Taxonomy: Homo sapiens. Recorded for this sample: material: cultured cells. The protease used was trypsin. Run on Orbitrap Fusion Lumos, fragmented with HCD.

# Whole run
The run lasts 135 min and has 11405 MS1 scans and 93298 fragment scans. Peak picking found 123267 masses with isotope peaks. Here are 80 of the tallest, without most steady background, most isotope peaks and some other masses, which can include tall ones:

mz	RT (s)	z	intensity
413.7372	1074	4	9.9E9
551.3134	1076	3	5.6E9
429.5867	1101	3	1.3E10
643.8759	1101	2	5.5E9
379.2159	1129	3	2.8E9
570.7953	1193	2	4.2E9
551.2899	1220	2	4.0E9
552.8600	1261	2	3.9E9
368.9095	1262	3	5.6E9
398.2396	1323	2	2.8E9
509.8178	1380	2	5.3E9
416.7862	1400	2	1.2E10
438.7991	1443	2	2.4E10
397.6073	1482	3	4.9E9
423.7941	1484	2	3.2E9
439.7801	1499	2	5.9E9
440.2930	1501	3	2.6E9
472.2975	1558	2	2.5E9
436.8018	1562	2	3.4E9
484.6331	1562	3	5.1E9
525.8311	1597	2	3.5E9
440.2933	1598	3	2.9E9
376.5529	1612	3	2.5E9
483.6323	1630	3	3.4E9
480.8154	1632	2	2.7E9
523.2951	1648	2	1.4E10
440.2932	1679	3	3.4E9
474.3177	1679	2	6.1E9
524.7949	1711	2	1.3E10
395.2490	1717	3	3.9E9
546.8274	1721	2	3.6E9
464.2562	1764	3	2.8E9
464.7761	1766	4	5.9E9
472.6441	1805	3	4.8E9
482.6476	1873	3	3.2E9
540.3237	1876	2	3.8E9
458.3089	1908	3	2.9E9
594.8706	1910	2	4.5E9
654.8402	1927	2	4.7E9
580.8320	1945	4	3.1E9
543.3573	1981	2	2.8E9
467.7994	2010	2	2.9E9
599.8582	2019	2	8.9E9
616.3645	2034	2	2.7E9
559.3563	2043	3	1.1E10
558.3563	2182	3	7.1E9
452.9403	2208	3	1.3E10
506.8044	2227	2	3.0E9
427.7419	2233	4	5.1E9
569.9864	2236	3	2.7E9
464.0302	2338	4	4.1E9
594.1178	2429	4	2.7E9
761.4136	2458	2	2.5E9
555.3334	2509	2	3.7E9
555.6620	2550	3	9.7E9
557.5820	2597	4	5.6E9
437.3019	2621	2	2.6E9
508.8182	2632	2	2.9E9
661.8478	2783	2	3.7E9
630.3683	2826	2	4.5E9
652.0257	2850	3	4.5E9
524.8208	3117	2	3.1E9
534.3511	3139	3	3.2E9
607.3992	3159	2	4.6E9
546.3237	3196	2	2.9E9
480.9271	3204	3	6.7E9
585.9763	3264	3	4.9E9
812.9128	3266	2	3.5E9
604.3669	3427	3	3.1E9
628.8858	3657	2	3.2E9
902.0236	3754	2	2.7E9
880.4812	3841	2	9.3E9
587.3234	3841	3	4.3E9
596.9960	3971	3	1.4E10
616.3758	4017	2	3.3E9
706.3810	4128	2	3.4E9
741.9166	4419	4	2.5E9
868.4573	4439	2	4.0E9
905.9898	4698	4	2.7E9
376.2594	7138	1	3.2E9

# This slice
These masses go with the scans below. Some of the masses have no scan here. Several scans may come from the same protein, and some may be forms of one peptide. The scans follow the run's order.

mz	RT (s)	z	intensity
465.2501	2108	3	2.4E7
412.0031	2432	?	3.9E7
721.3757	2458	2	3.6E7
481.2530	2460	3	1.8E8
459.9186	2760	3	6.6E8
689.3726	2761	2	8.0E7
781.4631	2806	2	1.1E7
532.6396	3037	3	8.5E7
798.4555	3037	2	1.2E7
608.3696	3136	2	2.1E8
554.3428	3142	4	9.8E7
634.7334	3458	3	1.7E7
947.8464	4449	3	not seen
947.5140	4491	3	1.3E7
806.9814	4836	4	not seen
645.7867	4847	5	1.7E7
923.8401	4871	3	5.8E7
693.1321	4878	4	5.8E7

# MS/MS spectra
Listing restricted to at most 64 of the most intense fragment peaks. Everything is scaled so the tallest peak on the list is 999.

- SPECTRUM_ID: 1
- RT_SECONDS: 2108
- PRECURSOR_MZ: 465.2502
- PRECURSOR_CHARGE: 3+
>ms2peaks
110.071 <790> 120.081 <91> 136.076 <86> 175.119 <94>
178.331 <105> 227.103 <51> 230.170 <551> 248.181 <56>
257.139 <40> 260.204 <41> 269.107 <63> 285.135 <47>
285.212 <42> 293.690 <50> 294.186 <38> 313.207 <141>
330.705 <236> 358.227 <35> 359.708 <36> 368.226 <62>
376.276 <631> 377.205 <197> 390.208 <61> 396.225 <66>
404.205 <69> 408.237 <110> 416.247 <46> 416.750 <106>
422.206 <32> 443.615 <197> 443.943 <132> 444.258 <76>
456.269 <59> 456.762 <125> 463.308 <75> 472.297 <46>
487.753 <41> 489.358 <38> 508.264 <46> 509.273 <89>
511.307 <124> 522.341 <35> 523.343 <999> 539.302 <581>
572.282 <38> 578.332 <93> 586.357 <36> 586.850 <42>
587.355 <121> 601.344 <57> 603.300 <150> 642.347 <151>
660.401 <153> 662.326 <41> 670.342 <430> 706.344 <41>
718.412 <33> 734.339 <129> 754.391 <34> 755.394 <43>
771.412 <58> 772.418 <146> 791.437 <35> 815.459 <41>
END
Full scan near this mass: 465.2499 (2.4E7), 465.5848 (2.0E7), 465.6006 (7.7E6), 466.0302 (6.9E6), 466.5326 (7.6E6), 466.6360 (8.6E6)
Likeliest peptide: [+229.1629]-M[+15.9949]PEMHFK[+229.1629] (0.99)
From: Neuroblast differentiation-associated protein AHNAK (AHNAK, Q09666)
Ions assigned: y1 376.28; y2 523.34; y3 660.40; y3 2+ 330.71; y4 791.44; y4 2+ 396.23; y6 2+ 509.27; b1 377.21; b3 603.30; b4 734.34; b3-CH4SO 539.30; b4-CH4SO 670.34; a4 706.34; PE internal 227.10; HF-CO internal 257.14; MH internal 269.11; HF internal 285.14; imm(H) 110.07; imm(F) 120.08; intact tag 230.17

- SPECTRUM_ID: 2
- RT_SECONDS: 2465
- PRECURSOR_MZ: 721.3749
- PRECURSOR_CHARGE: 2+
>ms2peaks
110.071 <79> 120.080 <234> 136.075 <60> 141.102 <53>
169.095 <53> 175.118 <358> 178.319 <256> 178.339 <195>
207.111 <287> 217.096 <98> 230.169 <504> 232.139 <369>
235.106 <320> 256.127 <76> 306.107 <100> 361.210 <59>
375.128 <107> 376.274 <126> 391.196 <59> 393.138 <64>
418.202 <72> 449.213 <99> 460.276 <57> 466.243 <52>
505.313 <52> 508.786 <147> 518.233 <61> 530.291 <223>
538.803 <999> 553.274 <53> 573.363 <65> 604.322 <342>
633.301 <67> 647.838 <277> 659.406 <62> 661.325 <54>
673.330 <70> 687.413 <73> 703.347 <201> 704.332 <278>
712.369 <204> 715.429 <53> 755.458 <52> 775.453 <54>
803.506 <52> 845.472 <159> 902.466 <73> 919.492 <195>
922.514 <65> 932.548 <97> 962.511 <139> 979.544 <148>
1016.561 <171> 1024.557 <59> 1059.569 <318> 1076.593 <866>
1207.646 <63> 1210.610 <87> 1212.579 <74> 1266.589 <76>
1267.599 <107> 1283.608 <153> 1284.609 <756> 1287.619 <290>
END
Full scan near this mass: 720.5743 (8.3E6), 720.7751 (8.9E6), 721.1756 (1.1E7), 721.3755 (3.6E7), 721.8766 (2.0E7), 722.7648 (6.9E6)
Likeliest peptide: FSMPGFK[+229.1629]GEGR (0.99)
From: Neuroblast differentiation-associated protein AHNAK (AHNAK, Q09666)
Ions assigned: y1 175.12; y2 232.14; y4 418.20; y5 775.45; y6 922.51; y7 979.54; y8 1076.59; y8 2+ 538.80; y9 1207.65; y9 2+ 604.32; y10 2+ 647.84; b2 235.11; b9 1210.61; y7-NH3 962.51; y8-NH3 1059.57; y8-NH3 2+ 530.29; b2-H2O 217.10; a2 207.11; precursor-H2O 2+ 712.37; PGFK[+229.1629] internal 659.41; imm(F) 120.08; intact tag 230.17

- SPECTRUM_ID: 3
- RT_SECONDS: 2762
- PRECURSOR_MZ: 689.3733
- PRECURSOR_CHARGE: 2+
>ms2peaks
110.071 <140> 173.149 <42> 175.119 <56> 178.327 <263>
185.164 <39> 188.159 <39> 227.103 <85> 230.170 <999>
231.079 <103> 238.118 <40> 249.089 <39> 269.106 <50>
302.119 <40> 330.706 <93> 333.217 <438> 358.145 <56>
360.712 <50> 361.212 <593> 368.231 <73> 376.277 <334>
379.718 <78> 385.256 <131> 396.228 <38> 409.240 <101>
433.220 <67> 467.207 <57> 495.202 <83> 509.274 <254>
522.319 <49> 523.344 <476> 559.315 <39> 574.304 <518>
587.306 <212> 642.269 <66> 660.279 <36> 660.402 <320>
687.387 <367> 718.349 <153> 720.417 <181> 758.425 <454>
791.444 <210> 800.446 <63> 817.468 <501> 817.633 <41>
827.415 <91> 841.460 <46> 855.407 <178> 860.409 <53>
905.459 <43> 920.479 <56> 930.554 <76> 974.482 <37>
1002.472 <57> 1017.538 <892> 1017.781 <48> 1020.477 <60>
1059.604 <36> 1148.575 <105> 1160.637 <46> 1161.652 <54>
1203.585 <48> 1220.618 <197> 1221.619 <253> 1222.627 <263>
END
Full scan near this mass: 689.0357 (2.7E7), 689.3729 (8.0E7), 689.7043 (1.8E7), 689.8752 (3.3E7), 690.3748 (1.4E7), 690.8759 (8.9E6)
Compared with scan 1, the neutral mass is about 16.00 Da lighter. Shared peaks include that scan's y1, y2, y3, y4, y4 2+ and y6 2+. Moved by the same mass: that scan's b1 to 361.21, b3 to 587.31, b4 to 718.35.
Likeliest peptide: [+229.1629]-MPEMHFK[+229.1629] (0.99)
From: Neuroblast differentiation-associated protein AHNAK (AHNAK, Q09666)
Ions assigned: y1 376.28; y2 523.34; y3 660.40; y4 791.44; y4 2+ 396.23; y5 920.48; y6 1017.54; y6 2+ 509.27; b1 361.21; b3 587.31; b4 718.35; b5 855.41; b6 1002.47; a1 333.22; a3 559.32; a5 827.42; a6 974.48; PE internal 227.10; MH internal 269.11; PEM internal 358.15; PEMH internal 495.20; PEMHF internal 642.27; imm(H) 110.07; intact tag 230.17
Likely co-fragmented peptide: [+229.1629]-AASDIAM[+15.9949]TELPPTHPIR (3+, m/z 689.04): y1 175.12; y3 385.26; y4 522.32; b4 574.30; b5 687.39; y6 720.42; b6 758.43; y7 817.47; b7 905.46; y8 930.55; y10 1160.64

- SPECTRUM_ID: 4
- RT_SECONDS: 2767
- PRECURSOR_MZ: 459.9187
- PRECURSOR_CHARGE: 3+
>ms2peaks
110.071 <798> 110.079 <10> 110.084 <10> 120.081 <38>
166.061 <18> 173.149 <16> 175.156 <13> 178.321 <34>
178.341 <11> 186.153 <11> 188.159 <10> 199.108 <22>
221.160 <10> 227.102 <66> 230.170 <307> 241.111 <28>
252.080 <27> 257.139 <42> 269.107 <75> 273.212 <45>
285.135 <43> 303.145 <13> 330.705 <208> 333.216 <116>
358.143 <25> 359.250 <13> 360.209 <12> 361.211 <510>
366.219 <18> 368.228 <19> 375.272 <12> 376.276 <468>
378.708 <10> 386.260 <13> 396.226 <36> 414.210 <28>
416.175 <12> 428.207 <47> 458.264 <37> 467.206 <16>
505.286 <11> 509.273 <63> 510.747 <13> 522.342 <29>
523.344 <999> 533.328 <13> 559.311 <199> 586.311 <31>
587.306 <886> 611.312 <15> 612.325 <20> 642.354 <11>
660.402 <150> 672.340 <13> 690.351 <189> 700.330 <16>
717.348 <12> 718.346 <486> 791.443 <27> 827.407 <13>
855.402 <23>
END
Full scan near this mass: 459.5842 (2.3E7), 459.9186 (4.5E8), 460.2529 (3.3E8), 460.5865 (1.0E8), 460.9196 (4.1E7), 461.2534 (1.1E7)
Same neutral mass as scan 3, in a different charge state and at about the same time. Shared peaks include scan 3's b4, b5, y1, y2, y3, y4, y4 2+ and y6 2+.
Likeliest peptide: [+229.1629]-MPEMHFK[+229.1629] (0.99)
From: Neuroblast differentiation-associated protein AHNAK (AHNAK, Q09666)
Ions assigned: y1 376.28; y2 523.34; y3 660.40; y3 2+ 330.71; y4 791.44; y4 2+ 396.23; y6 2+ 509.27; b1 361.21; b2 458.26; b3 587.31; b4 718.35; b5 855.40; b5 2+ 428.21; y1-NH3 359.25; b4-H2O 700.33; a1 333.22; a3 559.31; a4 690.35; a5 827.41; PE-CO internal 199.11; PE internal 227.10; MH-CO internal 241.11; HF-CO internal 257.14; MH internal 269.11; HF internal 285.14; PEM internal 358.14; MHF internal 416.18; imm(H) 110.07; imm(F) 120.08; intact tag 230.17

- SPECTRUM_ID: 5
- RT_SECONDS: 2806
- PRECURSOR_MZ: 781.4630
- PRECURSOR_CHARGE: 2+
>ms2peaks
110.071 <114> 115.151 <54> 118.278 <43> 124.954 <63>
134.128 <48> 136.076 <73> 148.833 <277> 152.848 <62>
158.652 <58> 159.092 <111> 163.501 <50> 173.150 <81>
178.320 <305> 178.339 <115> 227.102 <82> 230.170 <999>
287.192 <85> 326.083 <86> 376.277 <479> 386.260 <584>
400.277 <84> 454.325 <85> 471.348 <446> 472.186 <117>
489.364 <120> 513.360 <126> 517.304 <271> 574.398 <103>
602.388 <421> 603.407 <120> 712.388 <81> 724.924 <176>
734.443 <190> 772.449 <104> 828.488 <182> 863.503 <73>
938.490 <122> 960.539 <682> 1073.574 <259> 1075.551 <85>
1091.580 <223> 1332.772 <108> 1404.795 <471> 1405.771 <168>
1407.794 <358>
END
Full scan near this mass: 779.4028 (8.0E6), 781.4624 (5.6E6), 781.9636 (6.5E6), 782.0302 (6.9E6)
Likeliest peptide: LK[+229.1629]MPEMNIK[+229.1629] (0.99)
From: Neuroblast differentiation-associated protein AHNAK (AHNAK, Q09666)
Ions assigned: y1 376.28; y2 489.36; y3 603.41; y4 734.44; y5 863.50; y6 960.54; y7 1091.58; y8 2+ 724.92; b2 471.35; b3 602.39; b5 828.49; b7 1073.57; b2-NH3 454.33; a3 574.40; precursor-H2O 2+ 772.45; PE internal 227.10; PEMN internal 472.19; intact tag 230.17

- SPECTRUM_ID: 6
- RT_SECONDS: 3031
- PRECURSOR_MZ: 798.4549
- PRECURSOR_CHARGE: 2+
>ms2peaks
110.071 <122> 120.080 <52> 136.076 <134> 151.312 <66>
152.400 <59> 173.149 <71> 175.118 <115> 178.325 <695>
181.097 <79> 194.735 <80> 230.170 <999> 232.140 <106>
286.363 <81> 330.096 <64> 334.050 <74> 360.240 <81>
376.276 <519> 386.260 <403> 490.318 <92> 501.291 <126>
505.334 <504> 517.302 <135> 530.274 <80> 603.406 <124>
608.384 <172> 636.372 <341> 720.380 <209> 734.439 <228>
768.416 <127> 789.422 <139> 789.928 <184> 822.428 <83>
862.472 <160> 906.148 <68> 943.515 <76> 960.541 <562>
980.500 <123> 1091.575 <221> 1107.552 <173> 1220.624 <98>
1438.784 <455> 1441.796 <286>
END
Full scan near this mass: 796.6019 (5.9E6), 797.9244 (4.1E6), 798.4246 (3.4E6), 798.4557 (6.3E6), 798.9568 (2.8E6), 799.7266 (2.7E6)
Likeliest peptide: FK[+229.1629]MPEMNIK[+229.1629] (0.99)
From: Neuroblast differentiation-associated protein AHNAK (AHNAK, Q09666)
Ions assigned: y1 376.28; y3 603.41; y4 734.44; y6 960.54; y7 1091.58; b2 505.33; b3 636.37; b5 862.47; b7 1107.55; b8 1220.62; y6-NH3 943.52; a3 608.38; imm(F) 120.08; intact tag 230.17

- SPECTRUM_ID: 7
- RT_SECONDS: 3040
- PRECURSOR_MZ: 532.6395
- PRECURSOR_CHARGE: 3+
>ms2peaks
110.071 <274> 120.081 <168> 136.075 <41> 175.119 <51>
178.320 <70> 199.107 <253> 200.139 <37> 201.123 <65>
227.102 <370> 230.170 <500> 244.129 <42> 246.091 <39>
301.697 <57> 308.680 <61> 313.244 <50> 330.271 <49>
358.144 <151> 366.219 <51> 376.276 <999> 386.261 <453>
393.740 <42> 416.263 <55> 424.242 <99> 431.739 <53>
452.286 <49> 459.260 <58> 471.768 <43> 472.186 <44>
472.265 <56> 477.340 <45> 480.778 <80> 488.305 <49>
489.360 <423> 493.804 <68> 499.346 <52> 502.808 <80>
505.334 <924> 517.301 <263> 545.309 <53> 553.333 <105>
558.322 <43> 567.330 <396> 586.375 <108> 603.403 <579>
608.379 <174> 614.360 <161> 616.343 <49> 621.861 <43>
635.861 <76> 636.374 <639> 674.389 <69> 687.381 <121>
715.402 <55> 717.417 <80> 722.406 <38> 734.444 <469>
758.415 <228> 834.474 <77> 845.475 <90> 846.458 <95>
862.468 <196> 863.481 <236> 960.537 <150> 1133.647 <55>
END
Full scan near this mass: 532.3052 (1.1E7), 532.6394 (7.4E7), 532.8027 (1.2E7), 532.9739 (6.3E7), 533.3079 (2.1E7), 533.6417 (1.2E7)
The same neutral mass as scan 6, at another charge and at about the same time. The peaks in common include that scan's b2, b3, b5, y1, y3, y4 and y6.
Likeliest peptide: FK[+229.1629]MPEMNIK[+229.1629] (0.99)
From: Neuroblast differentiation-associated protein AHNAK (AHNAK, Q09666)
Ions assigned: y1 376.28; y2 489.36; y3 603.40; y4 734.44; y5 863.48; y6 960.54; y6 2+ 480.78; b2 505.33; b3 636.37; b5 862.47; b5 2+ 431.74; y3-NH3 586.38; y4-NH3 717.42; y5-H2O 845.48; y5-NH3 846.46; y6-H2O 2+ 471.77; b2-NH3 488.31; a2 477.34; a3 608.38; a5 834.47; PE-CO internal 199.11; PE internal 227.10; MN internal 246.09; MPE internal 358.14; PEMN internal 472.19; K[+229.1629]MPE internal 715.40; imm(F) 120.08; intact tag 230.17

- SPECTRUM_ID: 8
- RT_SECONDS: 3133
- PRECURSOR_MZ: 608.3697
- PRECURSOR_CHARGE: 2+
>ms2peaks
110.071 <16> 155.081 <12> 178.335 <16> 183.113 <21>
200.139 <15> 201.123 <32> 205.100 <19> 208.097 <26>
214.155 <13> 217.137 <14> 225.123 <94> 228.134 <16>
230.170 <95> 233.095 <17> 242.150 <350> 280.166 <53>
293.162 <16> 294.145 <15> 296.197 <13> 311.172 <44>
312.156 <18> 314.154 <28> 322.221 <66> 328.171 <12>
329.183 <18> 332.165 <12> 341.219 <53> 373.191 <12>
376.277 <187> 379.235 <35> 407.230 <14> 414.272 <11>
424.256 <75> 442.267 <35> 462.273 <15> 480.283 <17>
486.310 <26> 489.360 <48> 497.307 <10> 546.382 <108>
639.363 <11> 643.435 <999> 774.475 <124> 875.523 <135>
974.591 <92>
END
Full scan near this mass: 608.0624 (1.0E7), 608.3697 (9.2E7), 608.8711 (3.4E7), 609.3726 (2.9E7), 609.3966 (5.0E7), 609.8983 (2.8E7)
Likeliest peptide: LQVTMPGIK[+229.1629] (0.99)
From: Neuroblast differentiation-associated protein AHNAK (AHNAK, Q09666)
Ions assigned: y1 376.28; y2 489.36; y3 546.38; y4 643.44; y4 2+ 322.22; y5 774.48; y6 875.52; y7 974.59; b2 242.15; b3 341.22; b4 442.27; b2-NH3 225.12; b4-H2O 424.26; a2 214.16; a4 414.27; PG internal 155.08; VT-H2O internal 183.11; QV-CO internal 200.14; VT internal 201.12; TM-CO internal 205.10; QV internal 228.13; TM internal 233.10; QVT-H2O internal 311.17; VTM-H2O internal 314.15; QVT internal 329.18; VTM internal 332.17; intact tag 230.17

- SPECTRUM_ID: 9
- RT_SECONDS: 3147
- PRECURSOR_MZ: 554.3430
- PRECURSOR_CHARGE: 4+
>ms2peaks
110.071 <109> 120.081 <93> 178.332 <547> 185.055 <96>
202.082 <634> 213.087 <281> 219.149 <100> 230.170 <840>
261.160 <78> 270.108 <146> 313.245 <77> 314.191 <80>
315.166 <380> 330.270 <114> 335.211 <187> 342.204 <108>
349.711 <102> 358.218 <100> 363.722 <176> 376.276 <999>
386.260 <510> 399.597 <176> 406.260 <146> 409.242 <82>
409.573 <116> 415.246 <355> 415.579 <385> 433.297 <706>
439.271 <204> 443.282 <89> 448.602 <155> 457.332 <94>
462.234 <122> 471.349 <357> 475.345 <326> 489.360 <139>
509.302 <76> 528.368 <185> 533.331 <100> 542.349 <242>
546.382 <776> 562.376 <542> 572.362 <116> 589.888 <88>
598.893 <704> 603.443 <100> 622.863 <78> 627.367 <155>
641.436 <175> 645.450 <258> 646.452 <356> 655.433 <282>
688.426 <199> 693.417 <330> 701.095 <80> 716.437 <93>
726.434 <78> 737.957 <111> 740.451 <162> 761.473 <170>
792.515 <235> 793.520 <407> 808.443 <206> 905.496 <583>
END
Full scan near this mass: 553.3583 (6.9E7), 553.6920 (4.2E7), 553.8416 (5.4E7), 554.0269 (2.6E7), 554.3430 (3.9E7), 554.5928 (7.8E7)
Likeliest peptide: LK[+229.1629]GPDVK[+229.1629]LPDMSVK[+229.1629] (0.99)
From: Neuroblast differentiation-associated protein AHNAK (AHNAK, Q09666)
Ions assigned: y1 376.28; y2 475.35; y3 562.38; y4 693.42; y5 808.44; y6 905.50; y8 2+ 688.43; y9 2+ 737.96; y13 3+ 701.10; b2 471.35; b3 528.37; b5 740.45; b7 2+ 598.89; b7 3+ 399.60; b8 2+ 655.43; b10 2+ 761.47; y2-H2O 457.33; b7-H2O 2+ 589.89; GPD internal 270.11; DVK[+229.1629] internal 572.36; K[+229.1629]GPD internal 627.37; intact tag 230.17

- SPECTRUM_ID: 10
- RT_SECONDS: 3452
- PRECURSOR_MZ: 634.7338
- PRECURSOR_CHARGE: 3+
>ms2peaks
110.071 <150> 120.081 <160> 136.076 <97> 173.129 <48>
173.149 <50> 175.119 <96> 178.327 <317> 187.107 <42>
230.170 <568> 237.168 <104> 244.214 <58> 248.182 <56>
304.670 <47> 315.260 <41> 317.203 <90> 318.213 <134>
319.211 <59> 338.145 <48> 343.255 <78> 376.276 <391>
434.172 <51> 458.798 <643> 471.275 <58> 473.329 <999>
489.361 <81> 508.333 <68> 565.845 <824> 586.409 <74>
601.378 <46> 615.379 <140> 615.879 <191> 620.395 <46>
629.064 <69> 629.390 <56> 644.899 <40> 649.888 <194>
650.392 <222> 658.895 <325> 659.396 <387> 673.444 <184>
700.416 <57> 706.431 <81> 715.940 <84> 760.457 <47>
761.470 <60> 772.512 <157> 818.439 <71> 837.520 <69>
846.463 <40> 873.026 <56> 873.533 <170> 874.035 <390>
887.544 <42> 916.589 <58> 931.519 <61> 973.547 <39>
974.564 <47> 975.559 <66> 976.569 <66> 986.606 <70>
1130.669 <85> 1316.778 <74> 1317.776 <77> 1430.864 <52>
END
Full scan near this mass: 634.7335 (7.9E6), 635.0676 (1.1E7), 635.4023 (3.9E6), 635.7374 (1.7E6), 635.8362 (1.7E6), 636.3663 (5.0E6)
Likeliest peptide: [+229.1629]-LK[+229.1629]TDVDVSLPK[+229.1629] (0.99)
From: Neuroblast differentiation-associated protein AHNAK (AHNAK, Q09666)
Ions assigned: y1 376.28; y2 473.33; y2 2+ 237.17; y3 586.41; y4 673.44; y5 772.51; y6 887.54; y7 986.61; b1 343.26; b4 916.59; b4 2+ 458.80; b5 2+ 508.33; b6 2+ 565.85; b7 2+ 615.38; b8 1316.78; b8 2+ 658.90; b8-H2O 2+ 649.89; b9-H2O 2+ 706.43; a1 315.26; precursor-NH3 3+ 629.06; VS internal 187.11; intact tag 230.17; b7 2+ isotope 615.88; b8-H2O 2+ isotope 650.39; b8 2+ isotope 659.40; b8 isotope 1317.78

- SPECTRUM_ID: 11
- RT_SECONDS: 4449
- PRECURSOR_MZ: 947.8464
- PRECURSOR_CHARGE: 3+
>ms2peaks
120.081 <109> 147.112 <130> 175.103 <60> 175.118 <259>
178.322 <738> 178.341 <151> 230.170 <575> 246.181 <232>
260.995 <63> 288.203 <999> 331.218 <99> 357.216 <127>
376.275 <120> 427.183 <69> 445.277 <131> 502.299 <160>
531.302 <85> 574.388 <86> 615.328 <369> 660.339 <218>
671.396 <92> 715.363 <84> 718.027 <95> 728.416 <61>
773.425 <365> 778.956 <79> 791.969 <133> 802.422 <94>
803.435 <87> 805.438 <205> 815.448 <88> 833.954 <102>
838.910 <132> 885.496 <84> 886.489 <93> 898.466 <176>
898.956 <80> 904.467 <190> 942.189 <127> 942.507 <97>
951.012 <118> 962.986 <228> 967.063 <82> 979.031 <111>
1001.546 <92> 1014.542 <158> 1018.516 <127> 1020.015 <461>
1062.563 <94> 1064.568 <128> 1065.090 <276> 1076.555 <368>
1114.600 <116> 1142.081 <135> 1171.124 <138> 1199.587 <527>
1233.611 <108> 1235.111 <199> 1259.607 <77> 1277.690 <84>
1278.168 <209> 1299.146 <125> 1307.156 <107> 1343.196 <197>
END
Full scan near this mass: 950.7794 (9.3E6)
Likeliest peptide: [+229.1629]-GNVDISAPK[+229.1629]IEGEMQVPDVDIR picked at isotope +1 (0.98)
From: Neuroblast differentiation-associated protein AHNAK (AHNAK, Q09666)
Ions assigned: y1 175.12; y2 288.20; y4 502.30; y19 2+ 1171.12; y21 2+ 1277.69; b4 615.33; b5 728.42; b6 815.45; b7 886.49; b11 2+ 791.97; b15 2+ 1014.54; PDVD internal 427.18; intact tag 230.17

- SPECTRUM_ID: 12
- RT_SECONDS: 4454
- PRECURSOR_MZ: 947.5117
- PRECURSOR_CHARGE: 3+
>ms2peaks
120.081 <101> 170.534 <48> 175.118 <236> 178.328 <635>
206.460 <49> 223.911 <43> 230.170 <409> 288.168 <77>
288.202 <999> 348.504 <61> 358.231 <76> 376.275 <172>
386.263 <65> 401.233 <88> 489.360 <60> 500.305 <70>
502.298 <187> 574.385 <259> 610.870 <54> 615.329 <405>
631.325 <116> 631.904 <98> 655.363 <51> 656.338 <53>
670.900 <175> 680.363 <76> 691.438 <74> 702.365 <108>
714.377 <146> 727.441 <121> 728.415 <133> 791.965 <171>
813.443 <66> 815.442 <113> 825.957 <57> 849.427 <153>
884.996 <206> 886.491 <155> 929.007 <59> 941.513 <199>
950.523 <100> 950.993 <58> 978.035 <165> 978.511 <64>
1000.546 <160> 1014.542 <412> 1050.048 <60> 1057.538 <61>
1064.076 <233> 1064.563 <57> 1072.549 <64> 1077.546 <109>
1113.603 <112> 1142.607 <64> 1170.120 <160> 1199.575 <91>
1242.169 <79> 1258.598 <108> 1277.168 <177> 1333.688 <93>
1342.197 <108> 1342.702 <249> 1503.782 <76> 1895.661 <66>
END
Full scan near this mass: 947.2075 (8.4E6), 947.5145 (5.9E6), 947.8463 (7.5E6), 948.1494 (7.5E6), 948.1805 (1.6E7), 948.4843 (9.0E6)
Likeliest peptide: [+229.1629]-GNVDISAPK[+229.1629]IEGEMQVPDVDIR (0.99)
From: Neuroblast differentiation-associated protein AHNAK (AHNAK, Q09666)
Ions assigned: y1 175.12; y2 288.20; y4 502.30; y6 714.38; y7 813.44; y8 941.51; y9 1072.55; y11 1258.60; y15 2+ 978.04; y18 2+ 1113.60; b2 401.23; b3 500.31; b4 615.33; b5 728.42; b6 815.44; b7 886.49; b9 2+ 670.90; b10 2+ 727.44; b11 2+ 791.97; b13 2+ 885.00; b14 2+ 950.52; b15 2+ 1014.54; b16 2+ 1064.08; b18 2+ 1170.12; b20 2+ 1277.17; b21 2+ 1333.69; intact tag 230.17
Likely co-fragmented peptide: [+229.1629]-QSGEAFVELGSEDDVK[+229.1629]MALK[+229.1629] (3+, m/z 947.51): y1 376.28; y2 489.36; b4 631.33; y4 691.44; b5 702.37; b6 849.43; b8 1077.55

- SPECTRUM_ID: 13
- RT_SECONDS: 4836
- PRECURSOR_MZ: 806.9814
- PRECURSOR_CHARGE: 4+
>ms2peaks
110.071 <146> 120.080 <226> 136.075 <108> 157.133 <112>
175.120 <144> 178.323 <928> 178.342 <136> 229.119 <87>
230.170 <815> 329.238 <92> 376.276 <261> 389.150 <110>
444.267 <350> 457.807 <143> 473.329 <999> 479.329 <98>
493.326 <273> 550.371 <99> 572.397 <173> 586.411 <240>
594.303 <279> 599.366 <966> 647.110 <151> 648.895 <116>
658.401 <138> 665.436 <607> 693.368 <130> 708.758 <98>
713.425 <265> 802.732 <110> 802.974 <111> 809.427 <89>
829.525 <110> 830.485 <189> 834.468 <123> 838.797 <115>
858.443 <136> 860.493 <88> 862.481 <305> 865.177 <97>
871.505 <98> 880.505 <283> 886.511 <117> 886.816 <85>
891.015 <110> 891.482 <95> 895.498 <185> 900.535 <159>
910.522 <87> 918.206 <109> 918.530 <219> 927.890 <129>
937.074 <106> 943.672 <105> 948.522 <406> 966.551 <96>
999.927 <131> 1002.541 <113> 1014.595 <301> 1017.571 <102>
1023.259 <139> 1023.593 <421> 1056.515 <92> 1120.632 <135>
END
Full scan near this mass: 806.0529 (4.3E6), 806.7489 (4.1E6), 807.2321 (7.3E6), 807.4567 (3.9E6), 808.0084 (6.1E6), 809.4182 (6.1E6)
Likeliest peptide: [+229.1629]-VDIK[+229.1629]APDVEGQGLDWSLK[+229.1629]IPK[+229.1629] (0.99)
From: Neuroblast differentiation-associated protein AHNAK (AHNAK, Q09666)
Ions assigned: y1 376.28; y2 473.33; y3 586.41; y4 943.67; y6 2+ 572.40; y7 2+ 665.44; y12 2+ 900.54; y14 2+ 1014.60; y16 2+ 1120.63; y19 3+ 927.89; b1 329.24; b2 444.27; b4 2+ 457.81; b5 2+ 493.33; b7 2+ 599.37; b8 2+ 648.90; b9 2+ 713.43; b12 2+ 834.47; b13 2+ 891.02; b14 2+ 948.52; b18 3+ 880.51; b19 3+ 918.21; precursor-NH3 4+ 802.73; DI internal 229.12; intact tag 230.17

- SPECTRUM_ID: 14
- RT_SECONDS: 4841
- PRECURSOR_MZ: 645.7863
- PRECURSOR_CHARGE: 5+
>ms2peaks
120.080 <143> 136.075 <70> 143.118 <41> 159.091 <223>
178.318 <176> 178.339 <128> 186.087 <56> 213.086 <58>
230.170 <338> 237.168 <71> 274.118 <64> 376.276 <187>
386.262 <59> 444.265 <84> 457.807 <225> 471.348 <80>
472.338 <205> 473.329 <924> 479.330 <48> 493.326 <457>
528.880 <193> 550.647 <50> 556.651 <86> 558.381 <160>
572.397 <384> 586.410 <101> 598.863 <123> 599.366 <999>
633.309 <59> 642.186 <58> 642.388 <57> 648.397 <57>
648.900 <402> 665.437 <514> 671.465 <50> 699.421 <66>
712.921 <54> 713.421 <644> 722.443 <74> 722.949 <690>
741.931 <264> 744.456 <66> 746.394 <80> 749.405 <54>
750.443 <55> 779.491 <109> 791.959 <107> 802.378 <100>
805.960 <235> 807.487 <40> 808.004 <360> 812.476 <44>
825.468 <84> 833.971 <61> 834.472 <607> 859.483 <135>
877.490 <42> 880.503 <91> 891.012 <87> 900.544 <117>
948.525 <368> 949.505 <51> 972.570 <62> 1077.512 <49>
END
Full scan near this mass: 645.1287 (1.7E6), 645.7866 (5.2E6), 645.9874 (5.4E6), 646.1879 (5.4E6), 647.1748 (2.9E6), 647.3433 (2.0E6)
The same neutral mass as scan 13, at another charge and at about the same time. Recurring here: that scan's b14 2+, b18 3+, y1, y2, y3, y6 2+, y7 2+ and y12 2+.
Likeliest peptide: [+229.1629]-VDIK[+229.1629]APDVEGQGLDWSLK[+229.1629]IPK[+229.1629] (0.99)
From: Neuroblast differentiation-associated protein AHNAK (AHNAK, Q09666)
Ions assigned: y1 376.28; y2 473.33; y2 2+ 237.17; y3 586.41; y4 2+ 472.34; y5 2+ 528.88; y6 2+ 572.40; y7 2+ 665.44; y8 2+ 722.95; y9 2+ 779.49; y10 2+ 808.00; y12 2+ 900.54; b2 444.27; b4 2+ 457.81; b5 2+ 493.33; b7 2+ 599.37; b8 2+ 648.90; b9 2+ 713.42; b10 2+ 741.93; b11 2+ 805.96; b12 2+ 834.47; b13 2+ 891.01; b14 2+ 948.53; b18 3+ 880.50; b12-H2O 2+ 825.47; precursor-H2O 5+ 642.19; GQ internal 186.09; PD internal 213.09; WS internal 274.12; IK[+229.1629] internal 471.35; SLK[+229.1629] internal 558.38; SLK[+229.1629]I internal 671.47; WSLK[+229.1629] internal 744.46; imm(W) 159.09; intact tag 230.17; precursor-H2O 5+ isotope 642.39

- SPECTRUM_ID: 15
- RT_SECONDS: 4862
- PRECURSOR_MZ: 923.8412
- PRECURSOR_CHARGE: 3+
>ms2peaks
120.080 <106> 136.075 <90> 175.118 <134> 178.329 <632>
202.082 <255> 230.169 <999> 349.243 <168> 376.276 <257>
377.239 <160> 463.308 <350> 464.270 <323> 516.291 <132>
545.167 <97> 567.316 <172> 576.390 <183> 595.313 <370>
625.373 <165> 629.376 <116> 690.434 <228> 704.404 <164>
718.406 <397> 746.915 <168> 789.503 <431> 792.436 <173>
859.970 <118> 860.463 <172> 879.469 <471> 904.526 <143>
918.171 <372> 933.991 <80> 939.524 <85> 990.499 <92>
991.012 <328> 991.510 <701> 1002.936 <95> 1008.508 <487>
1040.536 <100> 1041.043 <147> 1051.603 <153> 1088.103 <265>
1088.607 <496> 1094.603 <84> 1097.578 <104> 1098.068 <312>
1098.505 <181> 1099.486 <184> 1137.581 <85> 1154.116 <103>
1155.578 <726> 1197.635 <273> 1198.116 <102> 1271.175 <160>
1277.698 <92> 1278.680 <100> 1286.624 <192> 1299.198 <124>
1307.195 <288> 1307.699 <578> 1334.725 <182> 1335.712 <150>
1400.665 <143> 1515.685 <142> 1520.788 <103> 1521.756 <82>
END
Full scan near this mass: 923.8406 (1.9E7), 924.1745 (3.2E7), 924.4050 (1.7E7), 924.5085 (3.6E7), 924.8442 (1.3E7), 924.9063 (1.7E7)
Likeliest peptide: [+229.1629]-FSMPSLK[+229.1629]GEGPEFDVNLSK[+229.1629] (0.99)
From: Neuroblast differentiation-associated protein AHNAK (AHNAK, Q09666)
Ions assigned: y1 376.28; y2 463.31; y3 576.39; y4 690.43; y5 789.50; y6 904.53; y7 1051.60; y9 1277.70; y10 1334.73; y12 1520.79; y13 2+ 939.52; y16 2+ 1088.10; b1 377.24; b2 464.27; b3 595.31; b7 2+ 625.37; b9 2+ 718.41; b10 2+ 746.92; b12 2+ 859.97; b14 2+ 991.01; b15 2+ 1040.54; b16 2+ 1097.58; b17 2+ 1154.12; b18 2+ 1197.64; a1 349.24; a3 567.32; precursor-NH3 3+ 918.17; imm(F) 120.08; intact tag 230.17; b14 2+ isotope 991.51; b15 2+ isotope 1041.04; y16 2+ isotope 1088.61

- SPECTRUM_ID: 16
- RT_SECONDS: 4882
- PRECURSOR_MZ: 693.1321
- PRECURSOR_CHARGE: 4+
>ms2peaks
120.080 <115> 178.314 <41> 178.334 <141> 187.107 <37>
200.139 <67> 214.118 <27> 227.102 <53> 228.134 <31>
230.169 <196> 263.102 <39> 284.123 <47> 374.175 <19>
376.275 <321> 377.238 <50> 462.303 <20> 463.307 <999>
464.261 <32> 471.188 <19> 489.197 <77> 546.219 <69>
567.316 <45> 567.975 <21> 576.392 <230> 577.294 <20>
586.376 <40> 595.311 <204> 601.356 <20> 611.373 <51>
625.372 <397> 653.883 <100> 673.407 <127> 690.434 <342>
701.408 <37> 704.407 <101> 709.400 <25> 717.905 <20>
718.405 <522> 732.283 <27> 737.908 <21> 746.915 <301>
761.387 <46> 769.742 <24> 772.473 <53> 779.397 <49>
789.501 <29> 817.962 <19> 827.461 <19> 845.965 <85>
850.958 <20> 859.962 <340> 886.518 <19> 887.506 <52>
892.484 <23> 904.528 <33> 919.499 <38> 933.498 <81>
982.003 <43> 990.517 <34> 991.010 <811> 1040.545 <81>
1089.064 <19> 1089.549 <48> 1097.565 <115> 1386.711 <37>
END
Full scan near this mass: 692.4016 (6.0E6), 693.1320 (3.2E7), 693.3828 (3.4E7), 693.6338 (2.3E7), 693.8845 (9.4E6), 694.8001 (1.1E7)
The same neutral mass as scan 15, in a different charge state and at about the same time. Shared peaks include scan 15's b15 2+, b16 2+, y1, y2, y3, y4, y5 and y6.
Likeliest peptide: [+229.1629]-FSMPSLK[+229.1629]GEGPEFDVNLSK[+229.1629] (0.99)
From: Neuroblast differentiation-associated protein AHNAK (AHNAK, Q09666)
Ions assigned: y1 376.28; y2 463.31; y3 576.39; y4 690.43; y5 789.50; y6 904.53; b1 377.24; b3 595.31; b5 779.40; b6 892.48; b7 2+ 625.37; b8 2+ 653.88; b9 2+ 718.41; b10 2+ 746.92; b12 2+ 859.96; b13 2+ 933.50; b14 2+ 991.01; b15 2+ 1040.55; b16 2+ 1097.57; y4-NH3 673.41; y5-NH3 772.47; y6-H2O 886.52; y6-NH3 887.51; b3-H2O 577.29; b5-H2O 761.39; b9-H2O 2+ 709.40; b10-H2O 2+ 737.91; b12-H2O 2+ 850.96; b14-H2O 2+ 982.00; a3 567.32; NL-CO internal 200.14; VN internal 214.12; PE internal 227.10; NL internal 228.13; FD internal 263.10; EGP internal 284.12; PEFD internal 489.20; imm(F) 120.08; intact tag 230.17

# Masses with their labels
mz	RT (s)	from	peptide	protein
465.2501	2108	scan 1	[+229.1629]-M[+15.9949]PEMHFK[+229.1629]	AHNAK
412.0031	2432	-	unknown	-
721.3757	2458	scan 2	FSMPGFK[+229.1629]GEGR	AHNAK
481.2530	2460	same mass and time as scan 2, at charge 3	FSMPGFK[+229.1629]GEGR	AHNAK
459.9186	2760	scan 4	[+229.1629]-MPEMHFK[+229.1629]	AHNAK
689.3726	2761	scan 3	[+229.1629]-MPEMHFK[+229.1629]	AHNAK
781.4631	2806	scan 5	LK[+229.1629]MPEMNIK[+229.1629]	AHNAK
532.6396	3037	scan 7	FK[+229.1629]MPEMNIK[+229.1629]	AHNAK
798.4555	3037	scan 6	FK[+229.1629]MPEMNIK[+229.1629]	AHNAK
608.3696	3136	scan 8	LQVTMPGIK[+229.1629]	AHNAK
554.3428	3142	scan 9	LK[+229.1629]GPDVK[+229.1629]LPDMSVK[+229.1629]	AHNAK
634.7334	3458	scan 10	[+229.1629]-LK[+229.1629]TDVDVSLPK[+229.1629]	AHNAK
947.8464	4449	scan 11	[+229.1629]-GNVDISAPK[+229.1629]IEGEMQVPDVDIR picked at isotope +1	AHNAK
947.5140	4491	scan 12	[+229.1629]-GNVDISAPK[+229.1629]IEGEMQVPDVDIR	AHNAK
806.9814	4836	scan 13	[+229.1629]-VDIK[+229.1629]APDVEGQGLDWSLK[+229.1629]IPK[+229.1629]	AHNAK
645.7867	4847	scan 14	[+229.1629]-VDIK[+229.1629]APDVEGQGLDWSLK[+229.1629]IPK[+229.1629]	AHNAK
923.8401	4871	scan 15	[+229.1629]-FSMPSLK[+229.1629]GEGPEFDVNLSK[+229.1629]	AHNAK
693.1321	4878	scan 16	[+229.1629]-FSMPSLK[+229.1629]GEGPEFDVNLSK[+229.1629]	AHNAK

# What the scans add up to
- Scans 1, 2, 3, 4, 5, 6, 7, 8, 9, 10, 11, 12, 13, 14, 15 and 16: 10 peptides of Neuroblast differentiation-associated protein AHNAK (AHNAK, Q09666). These scans cover residues 244-252, 680-693, 806-814, 1006-1024, 1083-1104, 1108-1128, 1185-1191, 1262-1272, 1593-1603 and 2567-2575 of its 5890 residues.